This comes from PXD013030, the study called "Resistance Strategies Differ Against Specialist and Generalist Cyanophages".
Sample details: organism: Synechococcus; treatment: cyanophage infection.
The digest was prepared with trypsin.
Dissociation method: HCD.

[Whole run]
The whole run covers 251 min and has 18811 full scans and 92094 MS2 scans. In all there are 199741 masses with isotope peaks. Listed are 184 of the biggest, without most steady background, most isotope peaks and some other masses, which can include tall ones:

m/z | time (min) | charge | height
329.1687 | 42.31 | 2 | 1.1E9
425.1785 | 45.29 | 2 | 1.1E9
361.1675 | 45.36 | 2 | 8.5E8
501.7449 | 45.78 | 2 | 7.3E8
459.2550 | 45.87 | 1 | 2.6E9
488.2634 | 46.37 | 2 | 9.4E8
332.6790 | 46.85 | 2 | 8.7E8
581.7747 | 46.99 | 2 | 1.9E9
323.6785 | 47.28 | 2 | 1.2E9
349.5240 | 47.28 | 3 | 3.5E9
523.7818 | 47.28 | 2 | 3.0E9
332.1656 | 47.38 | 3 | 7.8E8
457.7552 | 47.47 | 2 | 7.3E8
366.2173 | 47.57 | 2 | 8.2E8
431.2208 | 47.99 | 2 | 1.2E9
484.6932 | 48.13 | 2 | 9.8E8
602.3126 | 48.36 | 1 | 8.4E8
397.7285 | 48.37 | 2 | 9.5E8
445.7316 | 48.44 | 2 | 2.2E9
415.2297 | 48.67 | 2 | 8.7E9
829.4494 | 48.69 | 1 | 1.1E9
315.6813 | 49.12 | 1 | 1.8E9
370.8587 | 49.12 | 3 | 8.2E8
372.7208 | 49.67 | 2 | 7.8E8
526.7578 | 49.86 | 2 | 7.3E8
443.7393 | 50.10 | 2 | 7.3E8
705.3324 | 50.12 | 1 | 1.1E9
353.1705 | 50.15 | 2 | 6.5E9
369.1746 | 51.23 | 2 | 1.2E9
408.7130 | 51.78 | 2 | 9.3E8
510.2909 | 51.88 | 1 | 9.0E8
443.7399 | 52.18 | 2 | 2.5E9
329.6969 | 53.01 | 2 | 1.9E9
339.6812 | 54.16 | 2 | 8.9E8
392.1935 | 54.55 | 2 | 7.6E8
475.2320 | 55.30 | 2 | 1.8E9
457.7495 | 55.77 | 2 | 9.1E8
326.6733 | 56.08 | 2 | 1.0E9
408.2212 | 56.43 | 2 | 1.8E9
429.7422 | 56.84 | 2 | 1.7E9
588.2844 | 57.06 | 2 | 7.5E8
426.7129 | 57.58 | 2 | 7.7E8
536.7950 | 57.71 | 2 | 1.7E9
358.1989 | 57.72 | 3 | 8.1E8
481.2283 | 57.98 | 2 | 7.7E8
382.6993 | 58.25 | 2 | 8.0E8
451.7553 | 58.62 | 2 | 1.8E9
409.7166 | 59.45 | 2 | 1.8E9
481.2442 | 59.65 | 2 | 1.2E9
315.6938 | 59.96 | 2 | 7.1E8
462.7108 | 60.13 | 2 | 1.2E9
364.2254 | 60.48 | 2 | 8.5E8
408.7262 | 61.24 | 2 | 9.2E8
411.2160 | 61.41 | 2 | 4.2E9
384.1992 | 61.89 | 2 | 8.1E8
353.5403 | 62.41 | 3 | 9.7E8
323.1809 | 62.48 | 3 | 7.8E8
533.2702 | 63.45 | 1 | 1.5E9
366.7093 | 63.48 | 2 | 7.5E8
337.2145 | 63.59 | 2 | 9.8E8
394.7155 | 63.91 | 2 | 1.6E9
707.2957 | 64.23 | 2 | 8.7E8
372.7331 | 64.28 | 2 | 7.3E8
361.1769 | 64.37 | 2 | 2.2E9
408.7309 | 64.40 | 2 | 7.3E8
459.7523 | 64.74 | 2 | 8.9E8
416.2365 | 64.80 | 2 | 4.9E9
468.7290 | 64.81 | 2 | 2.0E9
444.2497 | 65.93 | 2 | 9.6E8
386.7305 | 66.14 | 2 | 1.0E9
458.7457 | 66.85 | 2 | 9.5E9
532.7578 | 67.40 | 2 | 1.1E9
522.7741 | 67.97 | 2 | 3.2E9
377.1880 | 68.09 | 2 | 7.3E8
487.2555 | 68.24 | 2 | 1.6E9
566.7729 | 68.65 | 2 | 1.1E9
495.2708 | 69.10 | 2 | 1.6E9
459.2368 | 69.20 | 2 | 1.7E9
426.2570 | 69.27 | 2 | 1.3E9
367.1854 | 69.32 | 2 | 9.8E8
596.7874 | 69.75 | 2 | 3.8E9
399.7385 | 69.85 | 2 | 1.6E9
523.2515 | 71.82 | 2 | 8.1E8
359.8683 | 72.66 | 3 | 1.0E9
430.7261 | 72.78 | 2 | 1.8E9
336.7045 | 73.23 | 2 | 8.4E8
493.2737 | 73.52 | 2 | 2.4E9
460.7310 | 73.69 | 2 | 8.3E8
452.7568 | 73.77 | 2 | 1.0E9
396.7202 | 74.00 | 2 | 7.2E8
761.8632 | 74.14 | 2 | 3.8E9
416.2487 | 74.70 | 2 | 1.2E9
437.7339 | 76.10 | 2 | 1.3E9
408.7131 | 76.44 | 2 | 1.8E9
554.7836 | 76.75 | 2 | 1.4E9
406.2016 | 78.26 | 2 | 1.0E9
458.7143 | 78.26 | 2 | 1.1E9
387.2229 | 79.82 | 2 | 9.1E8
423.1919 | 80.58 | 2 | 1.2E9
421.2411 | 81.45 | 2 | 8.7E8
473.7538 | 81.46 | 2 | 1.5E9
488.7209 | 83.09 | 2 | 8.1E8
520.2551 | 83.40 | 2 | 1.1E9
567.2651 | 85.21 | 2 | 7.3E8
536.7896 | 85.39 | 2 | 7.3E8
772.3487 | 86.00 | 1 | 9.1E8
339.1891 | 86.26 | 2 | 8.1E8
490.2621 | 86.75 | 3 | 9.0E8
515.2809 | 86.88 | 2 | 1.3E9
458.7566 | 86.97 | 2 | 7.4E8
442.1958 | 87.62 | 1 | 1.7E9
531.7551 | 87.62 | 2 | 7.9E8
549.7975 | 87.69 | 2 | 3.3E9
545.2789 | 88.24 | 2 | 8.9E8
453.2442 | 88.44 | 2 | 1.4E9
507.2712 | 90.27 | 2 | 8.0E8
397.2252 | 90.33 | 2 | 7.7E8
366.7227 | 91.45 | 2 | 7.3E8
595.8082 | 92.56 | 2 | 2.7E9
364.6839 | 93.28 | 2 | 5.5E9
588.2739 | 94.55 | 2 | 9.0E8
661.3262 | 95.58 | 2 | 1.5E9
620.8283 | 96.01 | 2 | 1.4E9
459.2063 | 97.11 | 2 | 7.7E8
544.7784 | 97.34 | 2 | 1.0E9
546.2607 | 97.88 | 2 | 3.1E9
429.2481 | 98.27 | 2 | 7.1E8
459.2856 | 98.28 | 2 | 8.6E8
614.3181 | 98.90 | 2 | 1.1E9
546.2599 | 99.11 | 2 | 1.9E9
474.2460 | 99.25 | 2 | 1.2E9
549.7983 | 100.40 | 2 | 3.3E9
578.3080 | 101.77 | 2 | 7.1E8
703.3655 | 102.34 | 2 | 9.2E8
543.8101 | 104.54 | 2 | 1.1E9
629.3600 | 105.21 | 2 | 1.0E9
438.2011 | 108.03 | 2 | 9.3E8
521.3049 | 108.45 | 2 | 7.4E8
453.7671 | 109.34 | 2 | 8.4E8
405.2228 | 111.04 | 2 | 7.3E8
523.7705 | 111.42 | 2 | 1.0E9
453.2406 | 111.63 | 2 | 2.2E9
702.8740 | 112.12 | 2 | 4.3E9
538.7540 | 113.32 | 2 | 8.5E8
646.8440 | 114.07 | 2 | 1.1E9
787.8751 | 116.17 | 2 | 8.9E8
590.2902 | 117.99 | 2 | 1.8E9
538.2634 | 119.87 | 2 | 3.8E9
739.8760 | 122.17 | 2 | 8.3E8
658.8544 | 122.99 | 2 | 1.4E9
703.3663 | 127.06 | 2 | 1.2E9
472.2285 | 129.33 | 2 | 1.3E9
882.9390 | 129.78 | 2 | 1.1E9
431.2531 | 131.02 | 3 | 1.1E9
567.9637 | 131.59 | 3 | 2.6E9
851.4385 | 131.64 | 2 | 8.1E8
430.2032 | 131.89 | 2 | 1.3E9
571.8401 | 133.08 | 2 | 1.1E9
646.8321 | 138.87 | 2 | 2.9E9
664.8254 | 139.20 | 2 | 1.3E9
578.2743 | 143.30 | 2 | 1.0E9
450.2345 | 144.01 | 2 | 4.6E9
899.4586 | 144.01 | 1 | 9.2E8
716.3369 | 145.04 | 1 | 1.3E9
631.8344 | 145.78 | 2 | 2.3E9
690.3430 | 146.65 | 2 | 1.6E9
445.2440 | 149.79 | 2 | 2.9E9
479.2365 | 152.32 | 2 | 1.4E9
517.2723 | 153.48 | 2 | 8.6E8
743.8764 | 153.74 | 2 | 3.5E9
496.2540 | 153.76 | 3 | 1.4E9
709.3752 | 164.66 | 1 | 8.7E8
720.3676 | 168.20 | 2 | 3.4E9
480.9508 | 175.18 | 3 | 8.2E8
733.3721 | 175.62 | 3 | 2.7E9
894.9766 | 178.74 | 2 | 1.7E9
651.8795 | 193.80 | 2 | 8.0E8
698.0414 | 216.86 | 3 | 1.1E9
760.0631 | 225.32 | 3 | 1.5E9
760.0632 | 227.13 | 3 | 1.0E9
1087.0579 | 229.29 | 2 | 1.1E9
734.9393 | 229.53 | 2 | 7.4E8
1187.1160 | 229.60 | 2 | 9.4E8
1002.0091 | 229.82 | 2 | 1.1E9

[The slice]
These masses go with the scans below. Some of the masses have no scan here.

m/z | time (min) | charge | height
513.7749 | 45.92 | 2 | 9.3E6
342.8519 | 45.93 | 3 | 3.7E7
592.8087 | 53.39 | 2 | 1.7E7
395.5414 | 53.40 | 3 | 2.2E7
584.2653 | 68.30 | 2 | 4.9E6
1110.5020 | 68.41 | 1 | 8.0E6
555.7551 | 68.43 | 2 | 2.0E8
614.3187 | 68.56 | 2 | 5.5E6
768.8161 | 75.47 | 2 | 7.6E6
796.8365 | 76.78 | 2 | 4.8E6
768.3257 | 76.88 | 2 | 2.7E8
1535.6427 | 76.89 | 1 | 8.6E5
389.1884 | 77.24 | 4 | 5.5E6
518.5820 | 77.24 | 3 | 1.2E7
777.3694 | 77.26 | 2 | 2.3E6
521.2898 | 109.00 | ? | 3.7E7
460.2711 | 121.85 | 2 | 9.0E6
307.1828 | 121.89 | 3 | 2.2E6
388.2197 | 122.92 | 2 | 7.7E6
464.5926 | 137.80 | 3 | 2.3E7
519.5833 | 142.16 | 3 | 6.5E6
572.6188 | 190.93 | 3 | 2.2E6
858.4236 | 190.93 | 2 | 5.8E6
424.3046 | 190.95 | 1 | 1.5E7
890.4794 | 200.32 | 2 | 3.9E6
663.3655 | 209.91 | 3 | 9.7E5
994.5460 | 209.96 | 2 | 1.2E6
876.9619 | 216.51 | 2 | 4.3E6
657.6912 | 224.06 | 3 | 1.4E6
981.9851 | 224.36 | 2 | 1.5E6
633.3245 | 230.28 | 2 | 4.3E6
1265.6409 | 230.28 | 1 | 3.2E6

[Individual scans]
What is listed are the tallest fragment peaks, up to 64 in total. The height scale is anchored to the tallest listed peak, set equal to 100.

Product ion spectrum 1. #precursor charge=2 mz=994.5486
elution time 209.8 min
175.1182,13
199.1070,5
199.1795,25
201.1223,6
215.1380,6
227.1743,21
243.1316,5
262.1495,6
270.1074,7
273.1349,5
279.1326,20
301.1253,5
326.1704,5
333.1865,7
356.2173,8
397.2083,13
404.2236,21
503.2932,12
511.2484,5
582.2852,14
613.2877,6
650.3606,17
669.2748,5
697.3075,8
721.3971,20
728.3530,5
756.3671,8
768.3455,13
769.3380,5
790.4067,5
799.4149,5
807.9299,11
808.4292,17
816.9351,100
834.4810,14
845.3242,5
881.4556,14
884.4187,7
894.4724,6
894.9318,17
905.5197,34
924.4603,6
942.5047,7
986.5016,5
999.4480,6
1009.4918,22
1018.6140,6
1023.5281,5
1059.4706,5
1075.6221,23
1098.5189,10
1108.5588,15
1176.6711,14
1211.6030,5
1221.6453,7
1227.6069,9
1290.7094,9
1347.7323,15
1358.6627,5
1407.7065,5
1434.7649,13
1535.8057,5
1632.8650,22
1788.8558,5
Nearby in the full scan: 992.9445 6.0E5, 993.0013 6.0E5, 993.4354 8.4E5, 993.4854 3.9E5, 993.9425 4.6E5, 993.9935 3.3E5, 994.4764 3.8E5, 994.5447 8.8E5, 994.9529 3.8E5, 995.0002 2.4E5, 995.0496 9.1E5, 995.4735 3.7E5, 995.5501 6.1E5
Sequence: LIEPTSGNTGIALAFVAASR (prob. 0.90)
Labelled peaks:
mz,ion
816.9351,y17^2
905.5197,y9
199.1795,a2
1075.6221,y11
1632.8650,y17
404.2236,y4
227.1743,b2
721.3971,y7
650.3606,y6
808.4292,y17-NH3^2
1347.7323,y14
834.4810,y8
881.4556,y18^2
1176.6711,y12
175.1182,y1
1434.7649,y15
503.2932,y5
807.9299,y17-H2O^2
1290.7094,y13
356.2173,b3
333.1865,y3
262.1495,y2
215.1380,internal IE-CO
1535.8057,y16
199.1070,internal PT
243.1316,internal IE

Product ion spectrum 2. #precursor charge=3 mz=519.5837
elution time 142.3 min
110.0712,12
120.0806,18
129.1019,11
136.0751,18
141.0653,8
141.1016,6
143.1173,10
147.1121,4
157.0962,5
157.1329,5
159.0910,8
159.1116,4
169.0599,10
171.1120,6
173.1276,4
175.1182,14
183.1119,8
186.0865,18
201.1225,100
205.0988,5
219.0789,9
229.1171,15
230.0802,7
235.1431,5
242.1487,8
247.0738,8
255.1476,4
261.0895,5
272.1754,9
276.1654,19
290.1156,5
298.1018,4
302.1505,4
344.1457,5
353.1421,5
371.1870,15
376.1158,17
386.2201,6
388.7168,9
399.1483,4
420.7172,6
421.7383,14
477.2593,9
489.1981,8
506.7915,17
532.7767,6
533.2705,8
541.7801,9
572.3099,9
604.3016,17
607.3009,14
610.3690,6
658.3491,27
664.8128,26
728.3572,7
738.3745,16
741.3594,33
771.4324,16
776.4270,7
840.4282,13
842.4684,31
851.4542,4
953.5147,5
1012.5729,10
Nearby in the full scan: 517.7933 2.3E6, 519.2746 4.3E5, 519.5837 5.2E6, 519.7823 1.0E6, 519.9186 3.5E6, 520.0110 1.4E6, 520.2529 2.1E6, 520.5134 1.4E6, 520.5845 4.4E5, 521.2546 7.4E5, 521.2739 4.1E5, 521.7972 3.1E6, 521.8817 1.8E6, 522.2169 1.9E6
Sequence: DLDMELVHAQETR (prob. 0.99)
Labelled peaks:
mz,ion
201.1225,a2
741.3594,y6
664.8128,y11^2
276.1654,y2
604.3016,y5
376.1158,internal DME
371.1870,y6^2
229.1171,b2
607.3009,y10^2
175.1182,y1
840.4282,y7
110.0712,imm H
541.7801,y9^2
219.0789,internal DM-CO
477.2593,y8^2
533.2705,y4
247.0738,internal DM
489.1981,internal LDME
532.7767,y9-H2O^2
420.7172,y7^2
344.1457,b3
953.5147,y8
261.0895,internal ME

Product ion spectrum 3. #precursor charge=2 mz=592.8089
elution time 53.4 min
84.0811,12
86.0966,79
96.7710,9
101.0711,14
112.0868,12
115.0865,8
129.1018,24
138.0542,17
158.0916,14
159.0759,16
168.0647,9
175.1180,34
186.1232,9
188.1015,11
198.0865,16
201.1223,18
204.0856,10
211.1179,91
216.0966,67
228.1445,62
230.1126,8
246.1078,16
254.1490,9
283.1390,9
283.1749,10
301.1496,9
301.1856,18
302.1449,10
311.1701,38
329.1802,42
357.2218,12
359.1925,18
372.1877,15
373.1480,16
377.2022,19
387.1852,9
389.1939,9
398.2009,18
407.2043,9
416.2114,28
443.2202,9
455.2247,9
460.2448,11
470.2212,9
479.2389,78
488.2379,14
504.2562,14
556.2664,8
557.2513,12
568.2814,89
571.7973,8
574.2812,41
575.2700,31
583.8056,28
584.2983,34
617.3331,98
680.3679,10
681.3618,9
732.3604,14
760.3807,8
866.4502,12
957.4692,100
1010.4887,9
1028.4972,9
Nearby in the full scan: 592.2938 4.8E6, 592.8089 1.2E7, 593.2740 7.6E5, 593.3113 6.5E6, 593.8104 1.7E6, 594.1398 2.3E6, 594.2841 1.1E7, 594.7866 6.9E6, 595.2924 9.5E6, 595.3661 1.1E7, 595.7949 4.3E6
Sequence: ARPQDIGQSGR (prob. 0.99)
Labelled peaks:
mz,ion
957.4692,y9
617.3331,y6
211.1179,b2-NH3
568.2814,b5
86.0966,imm L/I
479.2389,y9^2
216.0966,internal QS
228.1445,b2
175.1180,y1
584.2983,precursor-NH3^2
583.8056,precursor-H2O^2
198.0865,internal QS-H2O
732.3604,y7
101.0711,imm Q
158.0916,y1-NH3
112.0868,imm R-NH3
866.4502,b8
188.1015,internal QS-CO
302.1449,y3-NH3
681.3618,b6
1010.4887,b10

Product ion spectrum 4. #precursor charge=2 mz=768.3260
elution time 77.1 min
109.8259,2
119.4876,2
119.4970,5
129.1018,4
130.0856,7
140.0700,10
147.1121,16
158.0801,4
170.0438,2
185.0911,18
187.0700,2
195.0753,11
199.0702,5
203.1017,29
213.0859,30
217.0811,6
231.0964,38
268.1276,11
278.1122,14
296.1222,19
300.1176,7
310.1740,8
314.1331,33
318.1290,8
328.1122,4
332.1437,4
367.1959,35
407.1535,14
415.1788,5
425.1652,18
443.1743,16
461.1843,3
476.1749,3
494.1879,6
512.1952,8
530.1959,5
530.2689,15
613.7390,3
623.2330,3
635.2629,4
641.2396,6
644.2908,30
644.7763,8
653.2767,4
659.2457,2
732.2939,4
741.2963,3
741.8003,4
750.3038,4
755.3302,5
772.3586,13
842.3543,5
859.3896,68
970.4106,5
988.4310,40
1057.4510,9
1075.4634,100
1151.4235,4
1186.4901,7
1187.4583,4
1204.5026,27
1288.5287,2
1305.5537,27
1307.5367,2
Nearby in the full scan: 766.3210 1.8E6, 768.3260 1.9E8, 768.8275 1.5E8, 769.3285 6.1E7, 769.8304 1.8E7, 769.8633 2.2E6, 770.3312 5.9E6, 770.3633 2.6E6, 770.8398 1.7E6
Sequence: ETTESESQNYGYK (prob. 0.99)
Labelled peaks:
mz,ion
1075.4634,y9
859.3896,y7
988.4310,y8
231.0964,b2
367.1959,y3
314.1331,b3-H2O
213.0859,b2-H2O
203.1017,a2
1305.5537,y11
1204.5026,y10
147.1121,y1
443.1743,b4-H2O
278.1122,internal NY
772.3586,y6
1057.4510,y9-H2O
310.1740,y2
318.1290,internal TES
1186.4901,y10-H2O
130.0856,y1-NH3
300.1176,internal TES-H2O
217.0811,internal ES
199.0702,internal ES-H2O
755.3302,y6-NH3
129.1018,y1-H2O
653.2767,y11^2
332.1437,b3
461.1843,b4
1288.5287,y11-NH3
659.2457,b6-H2O

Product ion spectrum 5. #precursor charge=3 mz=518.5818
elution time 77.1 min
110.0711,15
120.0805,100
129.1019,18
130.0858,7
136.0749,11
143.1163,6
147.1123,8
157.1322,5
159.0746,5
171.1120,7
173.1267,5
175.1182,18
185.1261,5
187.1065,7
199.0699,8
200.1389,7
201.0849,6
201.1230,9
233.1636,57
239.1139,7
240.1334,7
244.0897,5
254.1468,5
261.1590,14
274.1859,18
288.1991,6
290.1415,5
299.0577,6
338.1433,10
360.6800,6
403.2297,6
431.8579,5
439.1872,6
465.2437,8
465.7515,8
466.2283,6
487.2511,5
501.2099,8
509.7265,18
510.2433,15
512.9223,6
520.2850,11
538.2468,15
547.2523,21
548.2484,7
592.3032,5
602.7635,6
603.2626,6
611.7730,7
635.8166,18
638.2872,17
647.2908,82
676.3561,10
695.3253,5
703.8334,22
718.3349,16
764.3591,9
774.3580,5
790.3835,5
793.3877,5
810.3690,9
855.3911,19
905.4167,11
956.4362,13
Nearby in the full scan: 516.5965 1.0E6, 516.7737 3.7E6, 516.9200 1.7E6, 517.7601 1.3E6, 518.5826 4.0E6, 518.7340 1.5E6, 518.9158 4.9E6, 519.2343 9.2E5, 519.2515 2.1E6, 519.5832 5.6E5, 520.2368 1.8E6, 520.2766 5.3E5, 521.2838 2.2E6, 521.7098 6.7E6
Sequence: FLAEHTHAEDEVR (prob. 0.99)
Labelled peaks:
mz,ion
120.0805,imm F
647.2908,y5
233.1636,a2
703.8334,y12^2
547.2523,y9^2
855.3911,y7
274.1859,y2
175.1182,y1
638.2872,y11-H2O^2
718.3349,y6
110.0711,imm H
538.2468,y9-H2O^2
261.1590,b2
956.4362,y8
338.1433,internal AEH
611.7730,y10^2
239.1139,internal HT
403.2297,y3
603.2626,y10-NH3^2
201.0849,internal AE
602.7635,y10-H2O^2
695.3253,y12-NH3^2
157.1322,internal LA-CO
185.1261,internal LA

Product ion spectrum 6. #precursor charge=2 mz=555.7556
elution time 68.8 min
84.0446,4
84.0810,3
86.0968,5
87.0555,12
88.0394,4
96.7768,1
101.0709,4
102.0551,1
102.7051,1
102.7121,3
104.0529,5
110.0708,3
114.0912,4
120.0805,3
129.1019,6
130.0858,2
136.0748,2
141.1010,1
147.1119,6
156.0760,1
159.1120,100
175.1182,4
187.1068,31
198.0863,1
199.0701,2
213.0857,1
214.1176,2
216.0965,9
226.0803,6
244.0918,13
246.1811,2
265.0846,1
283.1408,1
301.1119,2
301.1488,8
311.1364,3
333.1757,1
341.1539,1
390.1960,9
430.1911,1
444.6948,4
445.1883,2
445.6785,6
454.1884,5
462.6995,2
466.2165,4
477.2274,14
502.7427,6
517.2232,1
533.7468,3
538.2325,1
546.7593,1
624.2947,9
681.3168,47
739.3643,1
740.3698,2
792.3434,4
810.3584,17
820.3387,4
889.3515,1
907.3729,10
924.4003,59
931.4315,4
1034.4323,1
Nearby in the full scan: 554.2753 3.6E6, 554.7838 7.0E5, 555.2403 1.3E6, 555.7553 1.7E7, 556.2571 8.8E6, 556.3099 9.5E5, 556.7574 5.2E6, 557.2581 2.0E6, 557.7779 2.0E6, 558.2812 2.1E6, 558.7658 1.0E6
Sequence: SVNEGFSGGEK (prob. 0.99)
Labelled peaks:
mz,ion
159.1120,a2
924.4003,y9
681.3168,y7
187.1068,b2
810.3584,y8
477.2274,y5
244.0918,internal NE
87.0555,imm N
907.3729,y9-NH3
624.2947,y6
216.0965,internal NE-CO
390.1960,y4
301.1488,b3
226.0803,internal NE-H2O
129.1019,y1-H2O
147.1119,y1
454.1884,y9-NH3^2
84.0446,imm E-H2O
792.3434,y8-H2O
84.0810,imm K-NH3
120.0805,imm F
301.1119,internal NEG
214.1176,internal VN
130.0858,y1-NH3
462.6995,y9^2
102.0551,imm E
283.1408,b3-H2O
333.1757,y3
430.1911,b4

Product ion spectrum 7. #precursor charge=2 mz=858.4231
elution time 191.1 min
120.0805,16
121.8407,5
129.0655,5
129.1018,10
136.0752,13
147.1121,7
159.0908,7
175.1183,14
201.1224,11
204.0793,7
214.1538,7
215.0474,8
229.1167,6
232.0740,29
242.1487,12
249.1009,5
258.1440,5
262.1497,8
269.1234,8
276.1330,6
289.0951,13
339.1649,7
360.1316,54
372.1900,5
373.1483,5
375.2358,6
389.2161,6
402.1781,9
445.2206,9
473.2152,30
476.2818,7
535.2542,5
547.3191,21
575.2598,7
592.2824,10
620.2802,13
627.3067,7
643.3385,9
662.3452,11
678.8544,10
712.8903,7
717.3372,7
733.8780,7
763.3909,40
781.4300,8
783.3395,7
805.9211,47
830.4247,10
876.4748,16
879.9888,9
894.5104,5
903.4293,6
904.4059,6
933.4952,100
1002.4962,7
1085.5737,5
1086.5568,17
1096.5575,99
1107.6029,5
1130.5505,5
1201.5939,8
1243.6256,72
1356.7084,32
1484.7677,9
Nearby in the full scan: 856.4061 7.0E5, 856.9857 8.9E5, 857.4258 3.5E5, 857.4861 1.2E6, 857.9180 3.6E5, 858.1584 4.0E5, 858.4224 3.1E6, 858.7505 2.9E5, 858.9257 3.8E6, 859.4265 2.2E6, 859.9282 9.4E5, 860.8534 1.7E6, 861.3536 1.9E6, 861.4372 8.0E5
Sequence: AC[Carbamidomethyl]QLFYGITDATLSR (prob. 0.99)
Labelled peaks:
mz,ion
933.4952,y9
1096.5575,y10
1243.6256,y11
360.1316,b3
763.3909,y7
1356.7084,y12
473.2152,b4
232.0740,b2
547.3191,y5
120.0805,imm F
876.4748,y8
175.1183,y1
289.0951,internal C[Carbamidomethyl]Q
620.2802,b5
136.0752,imm Y
242.1487,internal QL
662.3452,y6
201.1224,internal LS
678.8544,y12^2
445.2206,a4
402.1781,internal C[Carbamidomethyl]QL
1484.7677,y13
262.1497,y2
733.8780,y13-H2O^2
783.3395,b6
476.2818,y4
214.1538,internal QL-CO
204.0793,a2
389.2161,internal QLF
375.2358,y3

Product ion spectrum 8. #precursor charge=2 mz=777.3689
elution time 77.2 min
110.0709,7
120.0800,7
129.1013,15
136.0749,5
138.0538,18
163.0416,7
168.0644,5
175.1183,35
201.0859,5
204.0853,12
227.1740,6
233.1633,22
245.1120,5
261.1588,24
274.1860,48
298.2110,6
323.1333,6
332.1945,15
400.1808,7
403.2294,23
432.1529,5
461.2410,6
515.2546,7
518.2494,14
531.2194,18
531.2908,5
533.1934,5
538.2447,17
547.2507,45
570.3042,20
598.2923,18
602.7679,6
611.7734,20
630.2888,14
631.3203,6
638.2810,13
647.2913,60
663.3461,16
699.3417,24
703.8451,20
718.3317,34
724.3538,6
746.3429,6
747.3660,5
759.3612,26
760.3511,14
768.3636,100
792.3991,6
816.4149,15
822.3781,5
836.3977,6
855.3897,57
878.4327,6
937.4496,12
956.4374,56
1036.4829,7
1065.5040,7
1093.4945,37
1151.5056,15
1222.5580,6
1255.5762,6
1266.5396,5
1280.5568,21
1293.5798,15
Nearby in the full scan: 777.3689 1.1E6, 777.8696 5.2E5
Same neutral mass as scan 5, at another charge and at about the same time. Shared peaks include that scan's y2, y3, y5, y6, y7, y8, y9^2 and y10^2.
Sequence: FLAEHTHAEDEVR (prob. 0.99)
Labelled peaks:
mz,ion
768.3636,precursor-H2O^2
647.2913,y5
855.3897,y7
956.4374,y8
274.1860,y2
547.2507,y9^2
1093.4945,y9
175.1183,y1
718.3317,y6
261.1588,b2
699.3417,b6
403.2294,y3
233.1633,a2
1280.5568,b11
611.7734,y10^2
570.3042,a5
598.2923,b5
538.2447,y9-H2O^2
1293.5798,y11
332.1945,b3
1151.5056,b10
518.2494,y4
638.2810,y11-H2O^2
120.0800,imm F
1036.4829,b9
110.0709,imm H
602.7679,y10-H2O^2
461.2410,b4
836.3977,b7
201.0859,internal AE

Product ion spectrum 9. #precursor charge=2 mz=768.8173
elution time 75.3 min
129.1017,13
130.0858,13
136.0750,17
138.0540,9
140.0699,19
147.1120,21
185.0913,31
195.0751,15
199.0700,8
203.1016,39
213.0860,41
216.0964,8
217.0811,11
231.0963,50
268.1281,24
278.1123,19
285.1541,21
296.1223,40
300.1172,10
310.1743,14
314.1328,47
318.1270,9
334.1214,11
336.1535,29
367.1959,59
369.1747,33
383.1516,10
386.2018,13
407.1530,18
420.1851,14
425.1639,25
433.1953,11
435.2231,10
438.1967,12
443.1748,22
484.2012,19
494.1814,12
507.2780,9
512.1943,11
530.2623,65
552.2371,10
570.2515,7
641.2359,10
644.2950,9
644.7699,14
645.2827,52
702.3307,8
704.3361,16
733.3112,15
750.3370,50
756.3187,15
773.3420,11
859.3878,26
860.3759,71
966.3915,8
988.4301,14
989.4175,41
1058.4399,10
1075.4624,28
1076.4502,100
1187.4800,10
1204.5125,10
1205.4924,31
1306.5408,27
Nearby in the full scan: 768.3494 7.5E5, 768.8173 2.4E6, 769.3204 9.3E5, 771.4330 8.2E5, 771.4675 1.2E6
Compared with scan 4, this peptide measures about 0.98 Da heavier. Shared peaks include that scan's b2, y1, y2 and y3. Moved by the same mass: scan 4's y6 to 773.3420, y7 to 860.3759, y8 to 989.4175, y9 to 1076.4502, y10 to 1205.4924.
Sequence: ETTESESQN[Deamidated]YGYK (prob. 0.95)
Labelled peaks:
mz,ion
1076.4502,y9
860.3759,y7
530.2623,y4
367.1959,y3
645.2827,y5
231.0963,b2
314.1328,b3-H2O
213.0860,b2-H2O
989.4175,y8
203.1016,a2
1205.4924,y10
1306.5408,y11
443.1748,b4-H2O
147.1120,y1
407.1530,internal QN[Deamidated]Y
136.0750,imm Y
756.3187,y6-NH3
644.7699,y11-H2O^2
310.1743,y2
129.1017,y1-H2O
130.0858,y1-NH3
773.3420,y6
217.0811,internal ES
1058.4399,y9-H2O
1187.4800,y10-H2O
300.1172,internal TES-H2O
318.1270,internal TES
199.0700,internal ES-H2O
216.0964,internal SQ

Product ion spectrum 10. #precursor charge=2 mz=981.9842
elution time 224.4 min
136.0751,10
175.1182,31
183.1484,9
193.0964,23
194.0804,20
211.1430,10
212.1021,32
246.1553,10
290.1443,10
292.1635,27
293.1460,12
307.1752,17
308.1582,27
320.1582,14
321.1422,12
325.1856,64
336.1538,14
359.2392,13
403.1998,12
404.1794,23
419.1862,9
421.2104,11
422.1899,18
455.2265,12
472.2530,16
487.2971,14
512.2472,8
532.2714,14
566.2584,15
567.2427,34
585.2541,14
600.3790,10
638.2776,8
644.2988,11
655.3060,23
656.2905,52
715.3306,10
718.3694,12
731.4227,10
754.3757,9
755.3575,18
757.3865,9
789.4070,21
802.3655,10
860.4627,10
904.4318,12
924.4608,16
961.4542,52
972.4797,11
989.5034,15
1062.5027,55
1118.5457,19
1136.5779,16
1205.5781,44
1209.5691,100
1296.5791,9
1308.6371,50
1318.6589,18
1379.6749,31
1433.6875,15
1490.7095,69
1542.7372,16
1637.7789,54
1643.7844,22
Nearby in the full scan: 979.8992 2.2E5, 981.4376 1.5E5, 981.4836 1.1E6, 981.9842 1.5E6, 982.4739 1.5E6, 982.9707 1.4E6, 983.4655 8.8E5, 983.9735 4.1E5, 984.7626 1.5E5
Sequence: no peptide assigned

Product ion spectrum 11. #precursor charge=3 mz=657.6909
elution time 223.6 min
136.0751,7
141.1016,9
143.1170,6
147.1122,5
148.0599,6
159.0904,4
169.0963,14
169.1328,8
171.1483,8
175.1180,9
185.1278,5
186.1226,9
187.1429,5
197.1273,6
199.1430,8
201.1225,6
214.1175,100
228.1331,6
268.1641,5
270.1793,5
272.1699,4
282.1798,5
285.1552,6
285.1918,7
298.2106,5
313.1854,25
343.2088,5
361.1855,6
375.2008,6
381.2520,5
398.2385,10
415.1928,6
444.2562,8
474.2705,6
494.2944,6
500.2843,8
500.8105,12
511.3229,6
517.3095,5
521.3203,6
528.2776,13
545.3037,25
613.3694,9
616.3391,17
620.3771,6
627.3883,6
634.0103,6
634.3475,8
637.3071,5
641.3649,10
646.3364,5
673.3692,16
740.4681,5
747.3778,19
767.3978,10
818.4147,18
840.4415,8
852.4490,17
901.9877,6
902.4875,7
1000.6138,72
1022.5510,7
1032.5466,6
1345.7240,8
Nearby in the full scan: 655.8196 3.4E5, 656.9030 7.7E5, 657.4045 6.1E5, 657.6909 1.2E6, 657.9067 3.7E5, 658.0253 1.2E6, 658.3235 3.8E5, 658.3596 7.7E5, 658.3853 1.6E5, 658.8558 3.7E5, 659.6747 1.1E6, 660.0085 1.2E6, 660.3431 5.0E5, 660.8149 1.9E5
Sequence: PAVGLGMPVFDKLEADLAK (prob. 0.90)
Labelled peaks:
mz,ion
852.4490,y16^2
673.3692,y12^2
169.0963,b2
767.3978,y14^2
141.1016,a2
444.2562,y8^2
1345.7240,y12
902.4875,y17^2 13C
201.1225,y2-NH3
901.9877,y17^2
646.3364,y6
268.1641,b3
147.1122,y1

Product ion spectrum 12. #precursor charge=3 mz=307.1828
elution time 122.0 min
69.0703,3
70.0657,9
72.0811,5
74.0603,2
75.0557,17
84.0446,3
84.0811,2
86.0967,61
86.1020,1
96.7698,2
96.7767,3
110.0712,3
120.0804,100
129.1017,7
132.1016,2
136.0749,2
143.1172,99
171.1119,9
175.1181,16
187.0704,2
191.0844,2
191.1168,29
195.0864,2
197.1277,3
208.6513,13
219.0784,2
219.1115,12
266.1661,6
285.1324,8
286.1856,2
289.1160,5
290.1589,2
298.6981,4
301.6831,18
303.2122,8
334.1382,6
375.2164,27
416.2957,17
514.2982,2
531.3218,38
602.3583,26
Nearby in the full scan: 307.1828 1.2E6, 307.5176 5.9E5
Sequence: GIFADLKR (prob. 0.99)
Labelled peaks:
mz,ion
120.0804,imm F
143.1172,a2
86.0967,imm L/I
531.3218,y4
191.1168,internal FA-CO
375.2164,y6^2
602.3583,y5
301.6831,y5^2
416.2957,y3
175.1181,y1
208.6513,y3^2
219.1115,internal FA
171.1119,b2
303.2122,y2
334.1382,internal FAD
266.1661,y4^2
84.0811,imm K-NH3
514.2982,y4-NH3
286.1856,y2-NH3
187.0704,internal AD

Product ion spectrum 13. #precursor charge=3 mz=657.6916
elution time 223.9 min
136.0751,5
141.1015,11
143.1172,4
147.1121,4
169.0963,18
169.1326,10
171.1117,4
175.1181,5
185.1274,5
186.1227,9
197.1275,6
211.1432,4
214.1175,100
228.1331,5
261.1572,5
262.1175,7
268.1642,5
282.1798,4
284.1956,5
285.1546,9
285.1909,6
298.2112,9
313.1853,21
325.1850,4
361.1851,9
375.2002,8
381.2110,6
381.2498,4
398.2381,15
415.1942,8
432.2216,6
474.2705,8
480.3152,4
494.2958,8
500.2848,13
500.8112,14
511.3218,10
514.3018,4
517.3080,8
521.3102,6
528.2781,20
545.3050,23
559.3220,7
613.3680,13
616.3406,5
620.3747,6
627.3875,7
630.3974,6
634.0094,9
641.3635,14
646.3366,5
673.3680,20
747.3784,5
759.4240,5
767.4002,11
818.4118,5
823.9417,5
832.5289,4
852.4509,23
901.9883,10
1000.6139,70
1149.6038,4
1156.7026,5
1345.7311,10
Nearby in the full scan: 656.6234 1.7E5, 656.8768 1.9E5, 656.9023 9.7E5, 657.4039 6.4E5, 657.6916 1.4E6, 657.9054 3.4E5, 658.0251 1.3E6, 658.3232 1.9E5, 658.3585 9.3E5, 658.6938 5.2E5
The same precursor as scan 11 and at about the same time. Shared peaks include scan 11's b3, y1, y6, y12, y12^2, y14^2, y16^2 and y17^2.
Sequence: PAVGLGMPVFDKLEADLAK (prob. 0.99)
Labelled peaks:
mz,ion
852.4509,y16^2
673.3680,y12^2
169.0963,b2
767.4002,y14^2
141.1015,a2
1345.7311,y12
901.9883,y17^2
228.1331,internal AVG
646.3366,y6
759.4240,y7
268.1642,b3
823.9417,y15^2
147.1121,y1
325.1850,b4
1149.6038,y10

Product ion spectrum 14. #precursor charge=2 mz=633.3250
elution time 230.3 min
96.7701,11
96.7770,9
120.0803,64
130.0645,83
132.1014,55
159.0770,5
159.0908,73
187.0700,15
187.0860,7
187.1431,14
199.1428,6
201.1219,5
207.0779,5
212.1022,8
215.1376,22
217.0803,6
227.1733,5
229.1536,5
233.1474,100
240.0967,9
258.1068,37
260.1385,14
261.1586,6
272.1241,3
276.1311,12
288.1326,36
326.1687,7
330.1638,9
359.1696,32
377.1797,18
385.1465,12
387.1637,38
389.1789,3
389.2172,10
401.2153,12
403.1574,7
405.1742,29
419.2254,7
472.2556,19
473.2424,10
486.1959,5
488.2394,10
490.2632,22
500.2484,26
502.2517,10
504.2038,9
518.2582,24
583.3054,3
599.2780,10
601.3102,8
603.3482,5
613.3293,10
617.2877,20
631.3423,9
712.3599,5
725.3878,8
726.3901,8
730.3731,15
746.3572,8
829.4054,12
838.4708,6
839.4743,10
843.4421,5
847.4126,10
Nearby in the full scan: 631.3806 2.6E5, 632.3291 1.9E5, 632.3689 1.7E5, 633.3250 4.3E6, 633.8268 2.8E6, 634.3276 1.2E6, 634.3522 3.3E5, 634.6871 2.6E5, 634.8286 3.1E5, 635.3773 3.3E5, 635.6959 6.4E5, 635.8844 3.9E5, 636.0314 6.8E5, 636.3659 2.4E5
Sequence: EGAFILDTWTL (prob. 0.99)
Labelled peaks:
mz,ion
233.1474,y2
159.0908,imm W
120.0803,imm F
132.1014,y1
387.1637,b4-H2O
258.1068,b3
288.1326,internal TW
405.1742,b4
500.2484,b5-H2O
518.2582,b5
490.2632,a5
215.1376,y2-H2O
617.2877,y5-H2O
377.1797,a4
187.0700,b2
730.3731,y6-H2O
260.1385,internal TW-CO
829.4054,b8-H2O
401.2153,y3-H2O
385.1465,internal DTW-H2O
276.1311,internal GAF
613.3293,b6-H2O
847.4126,b8
389.2172,internal GAFI
330.1638,internal LDT
631.3423,b6
240.0967,b3-H2O
504.2038,internal DTWT
419.2254,y3
403.1574,internal DTW
217.0803,internal DT
261.1586,internal FI
603.3482,a6
159.0770,a2
227.1733,internal IL
389.1789,internal TWT

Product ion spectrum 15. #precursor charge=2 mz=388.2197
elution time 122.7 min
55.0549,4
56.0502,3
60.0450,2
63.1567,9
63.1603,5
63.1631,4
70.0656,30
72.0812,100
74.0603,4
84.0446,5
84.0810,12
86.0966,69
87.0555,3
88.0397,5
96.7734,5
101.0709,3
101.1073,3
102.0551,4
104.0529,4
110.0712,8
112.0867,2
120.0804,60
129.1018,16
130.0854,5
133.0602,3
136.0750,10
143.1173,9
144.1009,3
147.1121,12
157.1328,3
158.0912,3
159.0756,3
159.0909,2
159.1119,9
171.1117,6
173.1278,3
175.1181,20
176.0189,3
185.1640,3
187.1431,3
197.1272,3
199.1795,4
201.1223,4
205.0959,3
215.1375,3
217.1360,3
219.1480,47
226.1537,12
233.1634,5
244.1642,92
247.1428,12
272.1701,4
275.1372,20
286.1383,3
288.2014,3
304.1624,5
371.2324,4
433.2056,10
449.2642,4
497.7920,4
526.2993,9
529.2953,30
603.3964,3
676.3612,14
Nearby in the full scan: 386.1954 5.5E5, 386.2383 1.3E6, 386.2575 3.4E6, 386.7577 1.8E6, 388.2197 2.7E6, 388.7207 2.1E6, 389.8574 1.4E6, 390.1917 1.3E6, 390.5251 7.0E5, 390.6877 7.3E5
Sequence: VFGLDPK (prob. 0.95)
Labelled peaks:
mz,ion
72.0812,imm V
244.1642,y2
86.0966,imm L/I
120.0804,imm F
219.1480,a2
70.0656,imm P
529.2953,y5
129.1018,y1-H2O
676.3612,y6
147.1121,y1
226.1537,y2-H2O
84.0810,imm K-NH3
247.1428,b2
433.2056,internal FGLD
143.1173,internal GL-CO
171.1117,internal GL
88.0397,imm D
304.1624,b3
130.0854,y1-NH3
101.1073,imm K
286.1383,internal GLD
205.0959,internal FG

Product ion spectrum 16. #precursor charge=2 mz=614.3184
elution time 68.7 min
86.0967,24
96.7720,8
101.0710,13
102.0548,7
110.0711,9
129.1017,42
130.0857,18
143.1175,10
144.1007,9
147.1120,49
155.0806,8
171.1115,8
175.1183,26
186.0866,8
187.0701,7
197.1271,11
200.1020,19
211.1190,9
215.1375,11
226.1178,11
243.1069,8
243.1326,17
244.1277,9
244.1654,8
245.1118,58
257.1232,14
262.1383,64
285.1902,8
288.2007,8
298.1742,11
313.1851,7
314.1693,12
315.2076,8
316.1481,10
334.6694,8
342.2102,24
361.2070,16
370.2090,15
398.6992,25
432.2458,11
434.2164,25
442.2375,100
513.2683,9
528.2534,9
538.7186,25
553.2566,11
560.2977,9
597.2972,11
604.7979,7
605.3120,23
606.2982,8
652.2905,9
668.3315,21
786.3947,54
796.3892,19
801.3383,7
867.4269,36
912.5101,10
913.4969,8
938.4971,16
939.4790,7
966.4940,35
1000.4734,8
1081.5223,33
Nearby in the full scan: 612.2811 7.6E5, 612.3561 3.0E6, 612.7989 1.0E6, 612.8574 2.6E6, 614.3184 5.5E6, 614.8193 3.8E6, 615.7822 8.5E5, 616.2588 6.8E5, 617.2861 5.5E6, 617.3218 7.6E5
Sequence: ARVDPEQAVDK (prob. 0.99)
Labelled peaks:
mz,ion
442.2375,b4
262.1383,y2
245.1118,y2-NH3
786.3947,y7
147.1120,y1
129.1017,y1-H2O
867.4269,b8
966.4940,b9
1081.5223,b10
434.2164,b8^2
398.6992,b7^2
605.3120,precursor-H2O^2
668.3315,b6
200.1020,internal QA
796.3892,b7
130.0857,y1-NH3
361.2070,y3
938.4971,a9
101.0710,imm Q
432.2458,y4
143.1175,internal AV-CO
244.1277,y2-H2O
211.1190,b2-NH3
560.2977,y5
334.6694,b6^2
171.1115,internal AV
102.0548,imm E

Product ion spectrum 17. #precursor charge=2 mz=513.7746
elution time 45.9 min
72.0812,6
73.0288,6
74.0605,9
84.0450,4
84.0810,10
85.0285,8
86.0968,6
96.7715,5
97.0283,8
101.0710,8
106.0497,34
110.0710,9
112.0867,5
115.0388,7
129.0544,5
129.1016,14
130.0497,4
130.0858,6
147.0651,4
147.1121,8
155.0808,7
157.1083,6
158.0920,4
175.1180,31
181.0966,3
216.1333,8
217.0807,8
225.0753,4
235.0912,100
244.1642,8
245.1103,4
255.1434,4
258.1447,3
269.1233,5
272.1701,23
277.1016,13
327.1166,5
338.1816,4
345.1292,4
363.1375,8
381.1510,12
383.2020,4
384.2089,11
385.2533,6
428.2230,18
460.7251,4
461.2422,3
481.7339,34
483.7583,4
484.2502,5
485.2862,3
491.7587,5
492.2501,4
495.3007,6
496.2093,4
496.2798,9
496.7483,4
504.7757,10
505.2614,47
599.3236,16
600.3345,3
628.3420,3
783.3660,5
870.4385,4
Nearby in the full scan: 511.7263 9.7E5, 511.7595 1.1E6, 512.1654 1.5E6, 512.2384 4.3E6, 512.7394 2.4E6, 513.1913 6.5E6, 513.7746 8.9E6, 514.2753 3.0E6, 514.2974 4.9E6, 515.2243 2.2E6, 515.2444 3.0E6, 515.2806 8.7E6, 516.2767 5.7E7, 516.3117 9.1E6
Sequence: RGVDTVHSR (prob. 0.95)
Labelled peaks:
mz,ion
505.2614,precursor-NH3^2
175.1180,y1
428.2230,b4
599.3236,y5
74.0605,imm T
110.0710,imm H
157.1083,y1-H2O
72.0812,imm V
112.0867,imm R-NH3
870.4385,y8
158.0920,y1-NH3
338.1816,internal TVH
383.2020,b7^2
628.3420,b6

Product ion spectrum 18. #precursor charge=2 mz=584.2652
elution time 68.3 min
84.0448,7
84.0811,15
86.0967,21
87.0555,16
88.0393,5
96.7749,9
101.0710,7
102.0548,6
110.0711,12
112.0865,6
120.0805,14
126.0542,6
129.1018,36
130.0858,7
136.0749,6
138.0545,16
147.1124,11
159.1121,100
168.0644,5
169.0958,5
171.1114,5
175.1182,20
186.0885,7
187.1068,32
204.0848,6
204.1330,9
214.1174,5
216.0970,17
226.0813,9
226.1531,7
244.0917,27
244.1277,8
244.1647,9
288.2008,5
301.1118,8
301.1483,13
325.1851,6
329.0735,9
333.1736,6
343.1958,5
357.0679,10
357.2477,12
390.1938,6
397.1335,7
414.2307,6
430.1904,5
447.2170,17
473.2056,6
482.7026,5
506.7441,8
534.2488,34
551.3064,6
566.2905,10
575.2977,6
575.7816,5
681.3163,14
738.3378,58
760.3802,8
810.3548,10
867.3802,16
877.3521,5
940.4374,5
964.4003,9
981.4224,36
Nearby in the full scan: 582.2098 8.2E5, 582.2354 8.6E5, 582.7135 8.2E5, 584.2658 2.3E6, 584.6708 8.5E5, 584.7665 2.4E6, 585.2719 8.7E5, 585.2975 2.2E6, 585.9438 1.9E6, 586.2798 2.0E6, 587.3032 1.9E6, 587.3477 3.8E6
Relative to scan 6, the neutral mass is about 57.02 Da heavier. The peaks in common include that scan's b2, b3, b4 and y1. Moved by the same mass: that scan's y3 to 390.1938, y4 to 447.2170, y5 to 534.2488, y6 to 681.3163, y7 to 738.3378.
Sequence: SVNEGFSGGE[Carbamidomethyl]K (prob. 0.75)
Labelled peaks:
mz,ion
159.1121,a2
738.3378,y7
981.4224,y9
129.1018,y1-H2O
534.2488,y5
187.1068,b2
244.0917,internal NE
216.0970,internal NE-CO
447.2170,y4
87.0555,imm N
867.3802,y8
84.0811,imm K-NH3
681.3163,y6
120.0805,imm F
301.1483,b3
147.1124,y1
226.0813,internal NE-H2O
964.4003,y9-NH3
301.1118,internal NEG
130.0858,y1-NH3
84.0448,imm E-H2O
102.0548,imm E
333.1736,y2
390.1938,y3
482.7026,y9-NH3^2
214.1174,internal VN
430.1904,b4
169.0958,b2-H2O

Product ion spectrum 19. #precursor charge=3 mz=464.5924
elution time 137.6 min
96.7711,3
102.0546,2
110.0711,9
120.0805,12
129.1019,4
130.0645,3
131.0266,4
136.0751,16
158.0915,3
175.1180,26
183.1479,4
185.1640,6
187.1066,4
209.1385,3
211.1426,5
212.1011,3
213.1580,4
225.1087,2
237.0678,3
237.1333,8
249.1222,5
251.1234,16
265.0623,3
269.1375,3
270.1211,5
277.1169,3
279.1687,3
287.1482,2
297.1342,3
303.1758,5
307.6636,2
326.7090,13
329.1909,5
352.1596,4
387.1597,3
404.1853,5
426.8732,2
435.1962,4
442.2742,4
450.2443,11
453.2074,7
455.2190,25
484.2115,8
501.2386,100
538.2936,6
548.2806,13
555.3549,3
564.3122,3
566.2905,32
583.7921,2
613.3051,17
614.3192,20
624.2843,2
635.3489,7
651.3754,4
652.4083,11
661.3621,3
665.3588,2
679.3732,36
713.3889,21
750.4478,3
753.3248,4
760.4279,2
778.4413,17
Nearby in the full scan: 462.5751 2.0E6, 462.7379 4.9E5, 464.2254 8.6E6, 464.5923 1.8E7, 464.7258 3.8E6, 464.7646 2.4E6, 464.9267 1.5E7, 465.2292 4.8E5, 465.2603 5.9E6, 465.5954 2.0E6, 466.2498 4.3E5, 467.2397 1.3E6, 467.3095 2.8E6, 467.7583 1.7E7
Sequence: HVDTLIVIPNDR (prob. 0.99)
Labelled peaks:
mz,ion
501.2386,y4
679.3732,b6
566.2905,b5
175.1180,y1
713.3889,y6
614.3192,y5
778.4413,b7
251.1234,y4^2
548.2806,b5-H2O
110.0711,imm H
484.2115,y4-NH3
237.1333,b2
453.2074,b4
185.1640,internal IV-CO
538.2936,a5
404.1853,y3
211.1426,internal IP
183.1479,internal IP-CO
651.3754,a6
435.1962,b4-H2O
352.1596,b3
213.1580,internal IV
209.1385,a2
158.0915,y1-NH3
661.3621,b6-H2O
750.4478,a7
387.1597,y3-NH3
212.1011,internal PN
307.6636,y5^2
760.4279,b7-H2O

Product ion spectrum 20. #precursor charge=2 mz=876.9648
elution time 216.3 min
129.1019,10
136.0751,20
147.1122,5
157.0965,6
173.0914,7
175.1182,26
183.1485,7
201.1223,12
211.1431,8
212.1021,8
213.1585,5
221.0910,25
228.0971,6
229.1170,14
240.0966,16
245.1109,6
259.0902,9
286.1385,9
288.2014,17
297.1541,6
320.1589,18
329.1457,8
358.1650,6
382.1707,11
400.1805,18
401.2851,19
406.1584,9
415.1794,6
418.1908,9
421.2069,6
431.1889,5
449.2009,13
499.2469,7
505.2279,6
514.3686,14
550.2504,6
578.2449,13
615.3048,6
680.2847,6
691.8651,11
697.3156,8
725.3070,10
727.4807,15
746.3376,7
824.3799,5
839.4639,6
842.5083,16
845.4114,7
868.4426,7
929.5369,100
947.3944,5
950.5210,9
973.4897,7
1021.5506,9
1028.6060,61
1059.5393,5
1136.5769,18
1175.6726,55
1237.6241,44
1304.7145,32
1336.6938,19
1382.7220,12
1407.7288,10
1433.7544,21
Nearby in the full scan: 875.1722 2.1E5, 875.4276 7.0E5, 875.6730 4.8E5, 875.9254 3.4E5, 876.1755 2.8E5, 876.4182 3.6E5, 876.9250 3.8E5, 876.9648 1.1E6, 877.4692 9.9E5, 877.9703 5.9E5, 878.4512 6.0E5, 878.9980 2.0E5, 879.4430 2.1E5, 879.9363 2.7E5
Sequence: no reliable match

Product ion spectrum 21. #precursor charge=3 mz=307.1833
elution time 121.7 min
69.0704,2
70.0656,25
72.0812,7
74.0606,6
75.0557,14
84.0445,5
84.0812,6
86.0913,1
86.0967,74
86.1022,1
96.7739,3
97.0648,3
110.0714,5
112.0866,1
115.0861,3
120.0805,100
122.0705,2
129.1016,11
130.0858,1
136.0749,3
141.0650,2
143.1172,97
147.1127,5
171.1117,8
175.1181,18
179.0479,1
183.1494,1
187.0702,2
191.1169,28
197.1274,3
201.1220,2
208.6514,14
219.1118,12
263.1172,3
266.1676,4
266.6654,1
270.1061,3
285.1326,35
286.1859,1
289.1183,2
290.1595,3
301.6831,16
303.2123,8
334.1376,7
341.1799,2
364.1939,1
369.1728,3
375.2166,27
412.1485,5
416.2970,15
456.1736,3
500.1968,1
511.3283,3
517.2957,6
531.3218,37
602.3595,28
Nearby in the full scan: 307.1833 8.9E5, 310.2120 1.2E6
Same precursor as scan 12 and at about the same time. Shared peaks include that scan's y2, y3, y3^2, y4, y4^2, y5, y5^2 and y6^2.
Sequence: GIFADLKR (prob. 0.99)
Labelled peaks:
mz,ion
120.0805,imm F
143.1172,a2
86.0967,imm L/I
531.3218,y4
602.3595,y5
191.1169,internal FA-CO
375.2166,y6^2
175.1181,y1
301.6831,y5^2
416.2970,y3
208.6514,y3^2
219.1118,internal FA
303.2123,y2
171.1117,b2
334.1376,internal FAD
84.0812,imm K-NH3
266.1676,y4^2
187.0702,internal AD
112.0866,imm R-NH3
286.1859,y2-NH3

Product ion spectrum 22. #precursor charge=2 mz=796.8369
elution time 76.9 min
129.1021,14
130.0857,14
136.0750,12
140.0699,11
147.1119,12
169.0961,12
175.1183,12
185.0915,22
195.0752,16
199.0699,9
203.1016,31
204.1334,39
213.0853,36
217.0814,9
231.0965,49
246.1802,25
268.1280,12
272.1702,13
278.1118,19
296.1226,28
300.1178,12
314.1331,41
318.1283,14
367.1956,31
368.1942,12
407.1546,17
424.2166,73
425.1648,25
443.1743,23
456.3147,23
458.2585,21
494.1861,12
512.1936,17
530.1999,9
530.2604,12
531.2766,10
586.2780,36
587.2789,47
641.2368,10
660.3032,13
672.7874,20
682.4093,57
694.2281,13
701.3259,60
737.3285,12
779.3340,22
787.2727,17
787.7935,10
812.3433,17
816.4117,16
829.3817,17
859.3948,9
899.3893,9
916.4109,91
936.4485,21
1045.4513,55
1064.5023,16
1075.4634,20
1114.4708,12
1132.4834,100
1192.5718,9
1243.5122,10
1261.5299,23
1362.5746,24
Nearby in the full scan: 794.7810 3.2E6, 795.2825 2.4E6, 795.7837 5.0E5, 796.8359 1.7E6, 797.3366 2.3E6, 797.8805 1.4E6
Sequence: none found

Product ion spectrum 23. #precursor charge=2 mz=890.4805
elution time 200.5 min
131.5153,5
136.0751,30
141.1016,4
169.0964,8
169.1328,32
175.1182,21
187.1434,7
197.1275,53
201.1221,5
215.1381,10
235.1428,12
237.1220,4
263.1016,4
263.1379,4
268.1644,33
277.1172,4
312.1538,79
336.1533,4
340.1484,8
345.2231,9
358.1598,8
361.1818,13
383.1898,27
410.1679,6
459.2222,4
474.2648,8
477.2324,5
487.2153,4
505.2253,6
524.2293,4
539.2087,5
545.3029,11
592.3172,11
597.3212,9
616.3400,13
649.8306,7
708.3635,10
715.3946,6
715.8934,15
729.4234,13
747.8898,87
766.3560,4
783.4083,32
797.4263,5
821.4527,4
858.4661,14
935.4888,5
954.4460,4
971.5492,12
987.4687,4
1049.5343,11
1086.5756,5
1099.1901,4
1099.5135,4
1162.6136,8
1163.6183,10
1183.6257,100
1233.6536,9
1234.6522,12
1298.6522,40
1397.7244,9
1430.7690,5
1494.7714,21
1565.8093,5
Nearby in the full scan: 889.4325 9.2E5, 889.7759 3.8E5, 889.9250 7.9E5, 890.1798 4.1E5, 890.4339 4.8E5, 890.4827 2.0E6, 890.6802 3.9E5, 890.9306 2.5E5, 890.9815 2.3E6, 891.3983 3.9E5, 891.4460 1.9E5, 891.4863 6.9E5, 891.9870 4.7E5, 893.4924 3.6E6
Sequence: ITAPVDPDLELAAIADR (prob. 0.99)
Labelled peaks:
mz,ion
1183.6257,y11
747.8898,y14^2
312.1538,internal PVD
197.1275,b2-H2O
1298.6522,y12
268.1644,b3-H2O
783.4083,y15^2
383.1898,internal APVD
1494.7714,y14
175.1182,y1
858.4661,y8
729.4234,y7
361.1818,y3
616.3400,y6
971.5492,y9
545.3029,y5
592.3172,y11^2
215.1381,b2
597.3212,b6
1397.7244,y13
169.0964,internal AP
358.1598,internal DLE
340.1484,internal DLE-H2O
474.2648,y4
649.8306,y12^2
187.1434,a2
1086.5756,y10
1565.8093,y15
141.1016,internal AP-CO
524.2293,internal PVDPD

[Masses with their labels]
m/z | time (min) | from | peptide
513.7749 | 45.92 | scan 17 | RGVDTVHSR
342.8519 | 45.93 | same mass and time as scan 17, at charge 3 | RGVDTVHSR
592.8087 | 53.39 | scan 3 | ARPQDIGQSGR
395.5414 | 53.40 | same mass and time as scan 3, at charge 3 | ARPQDIGQSGR
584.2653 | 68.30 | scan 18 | SVNEGFSGGE[Carbamidomethyl]K (uncertain)
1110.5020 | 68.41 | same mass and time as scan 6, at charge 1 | SVNEGFSGGEK
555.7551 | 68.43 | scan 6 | SVNEGFSGGEK
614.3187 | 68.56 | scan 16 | ARVDPEQAVDK
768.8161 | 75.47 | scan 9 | ETTESESQN[Deamidated]YGYK
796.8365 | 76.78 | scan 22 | unlabelled
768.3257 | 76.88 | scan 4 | ETTESESQNYGYK
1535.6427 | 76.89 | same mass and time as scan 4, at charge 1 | ETTESESQNYGYK
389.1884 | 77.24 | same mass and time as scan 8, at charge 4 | FLAEHTHAEDEVR
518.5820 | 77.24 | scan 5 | FLAEHTHAEDEVR
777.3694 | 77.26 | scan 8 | FLAEHTHAEDEVR
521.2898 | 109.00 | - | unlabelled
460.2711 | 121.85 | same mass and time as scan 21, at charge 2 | GIFADLKR
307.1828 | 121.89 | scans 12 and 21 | GIFADLKR
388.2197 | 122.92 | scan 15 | VFGLDPK
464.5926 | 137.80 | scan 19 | HVDTLIVIPNDR
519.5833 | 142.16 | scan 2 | DLDMELVHAQETR
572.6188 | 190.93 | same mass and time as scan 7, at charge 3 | AC[Carbamidomethyl]QLFYGITDATLSR
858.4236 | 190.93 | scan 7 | AC[Carbamidomethyl]QLFYGITDATLSR
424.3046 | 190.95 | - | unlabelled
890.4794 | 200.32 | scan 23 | ITAPVDPDLELAAIADR
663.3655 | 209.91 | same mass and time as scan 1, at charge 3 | LIEPTSGNTGIALAFVAASR
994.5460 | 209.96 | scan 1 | LIEPTSGNTGIALAFVAASR
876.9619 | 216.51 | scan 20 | unlabelled
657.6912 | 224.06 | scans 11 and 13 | PAVGLGMPVFDKLEADLAK
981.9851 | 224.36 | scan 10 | unlabelled
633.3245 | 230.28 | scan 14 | EGAFILDTWTL
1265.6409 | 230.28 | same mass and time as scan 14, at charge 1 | EGAFILDTWTL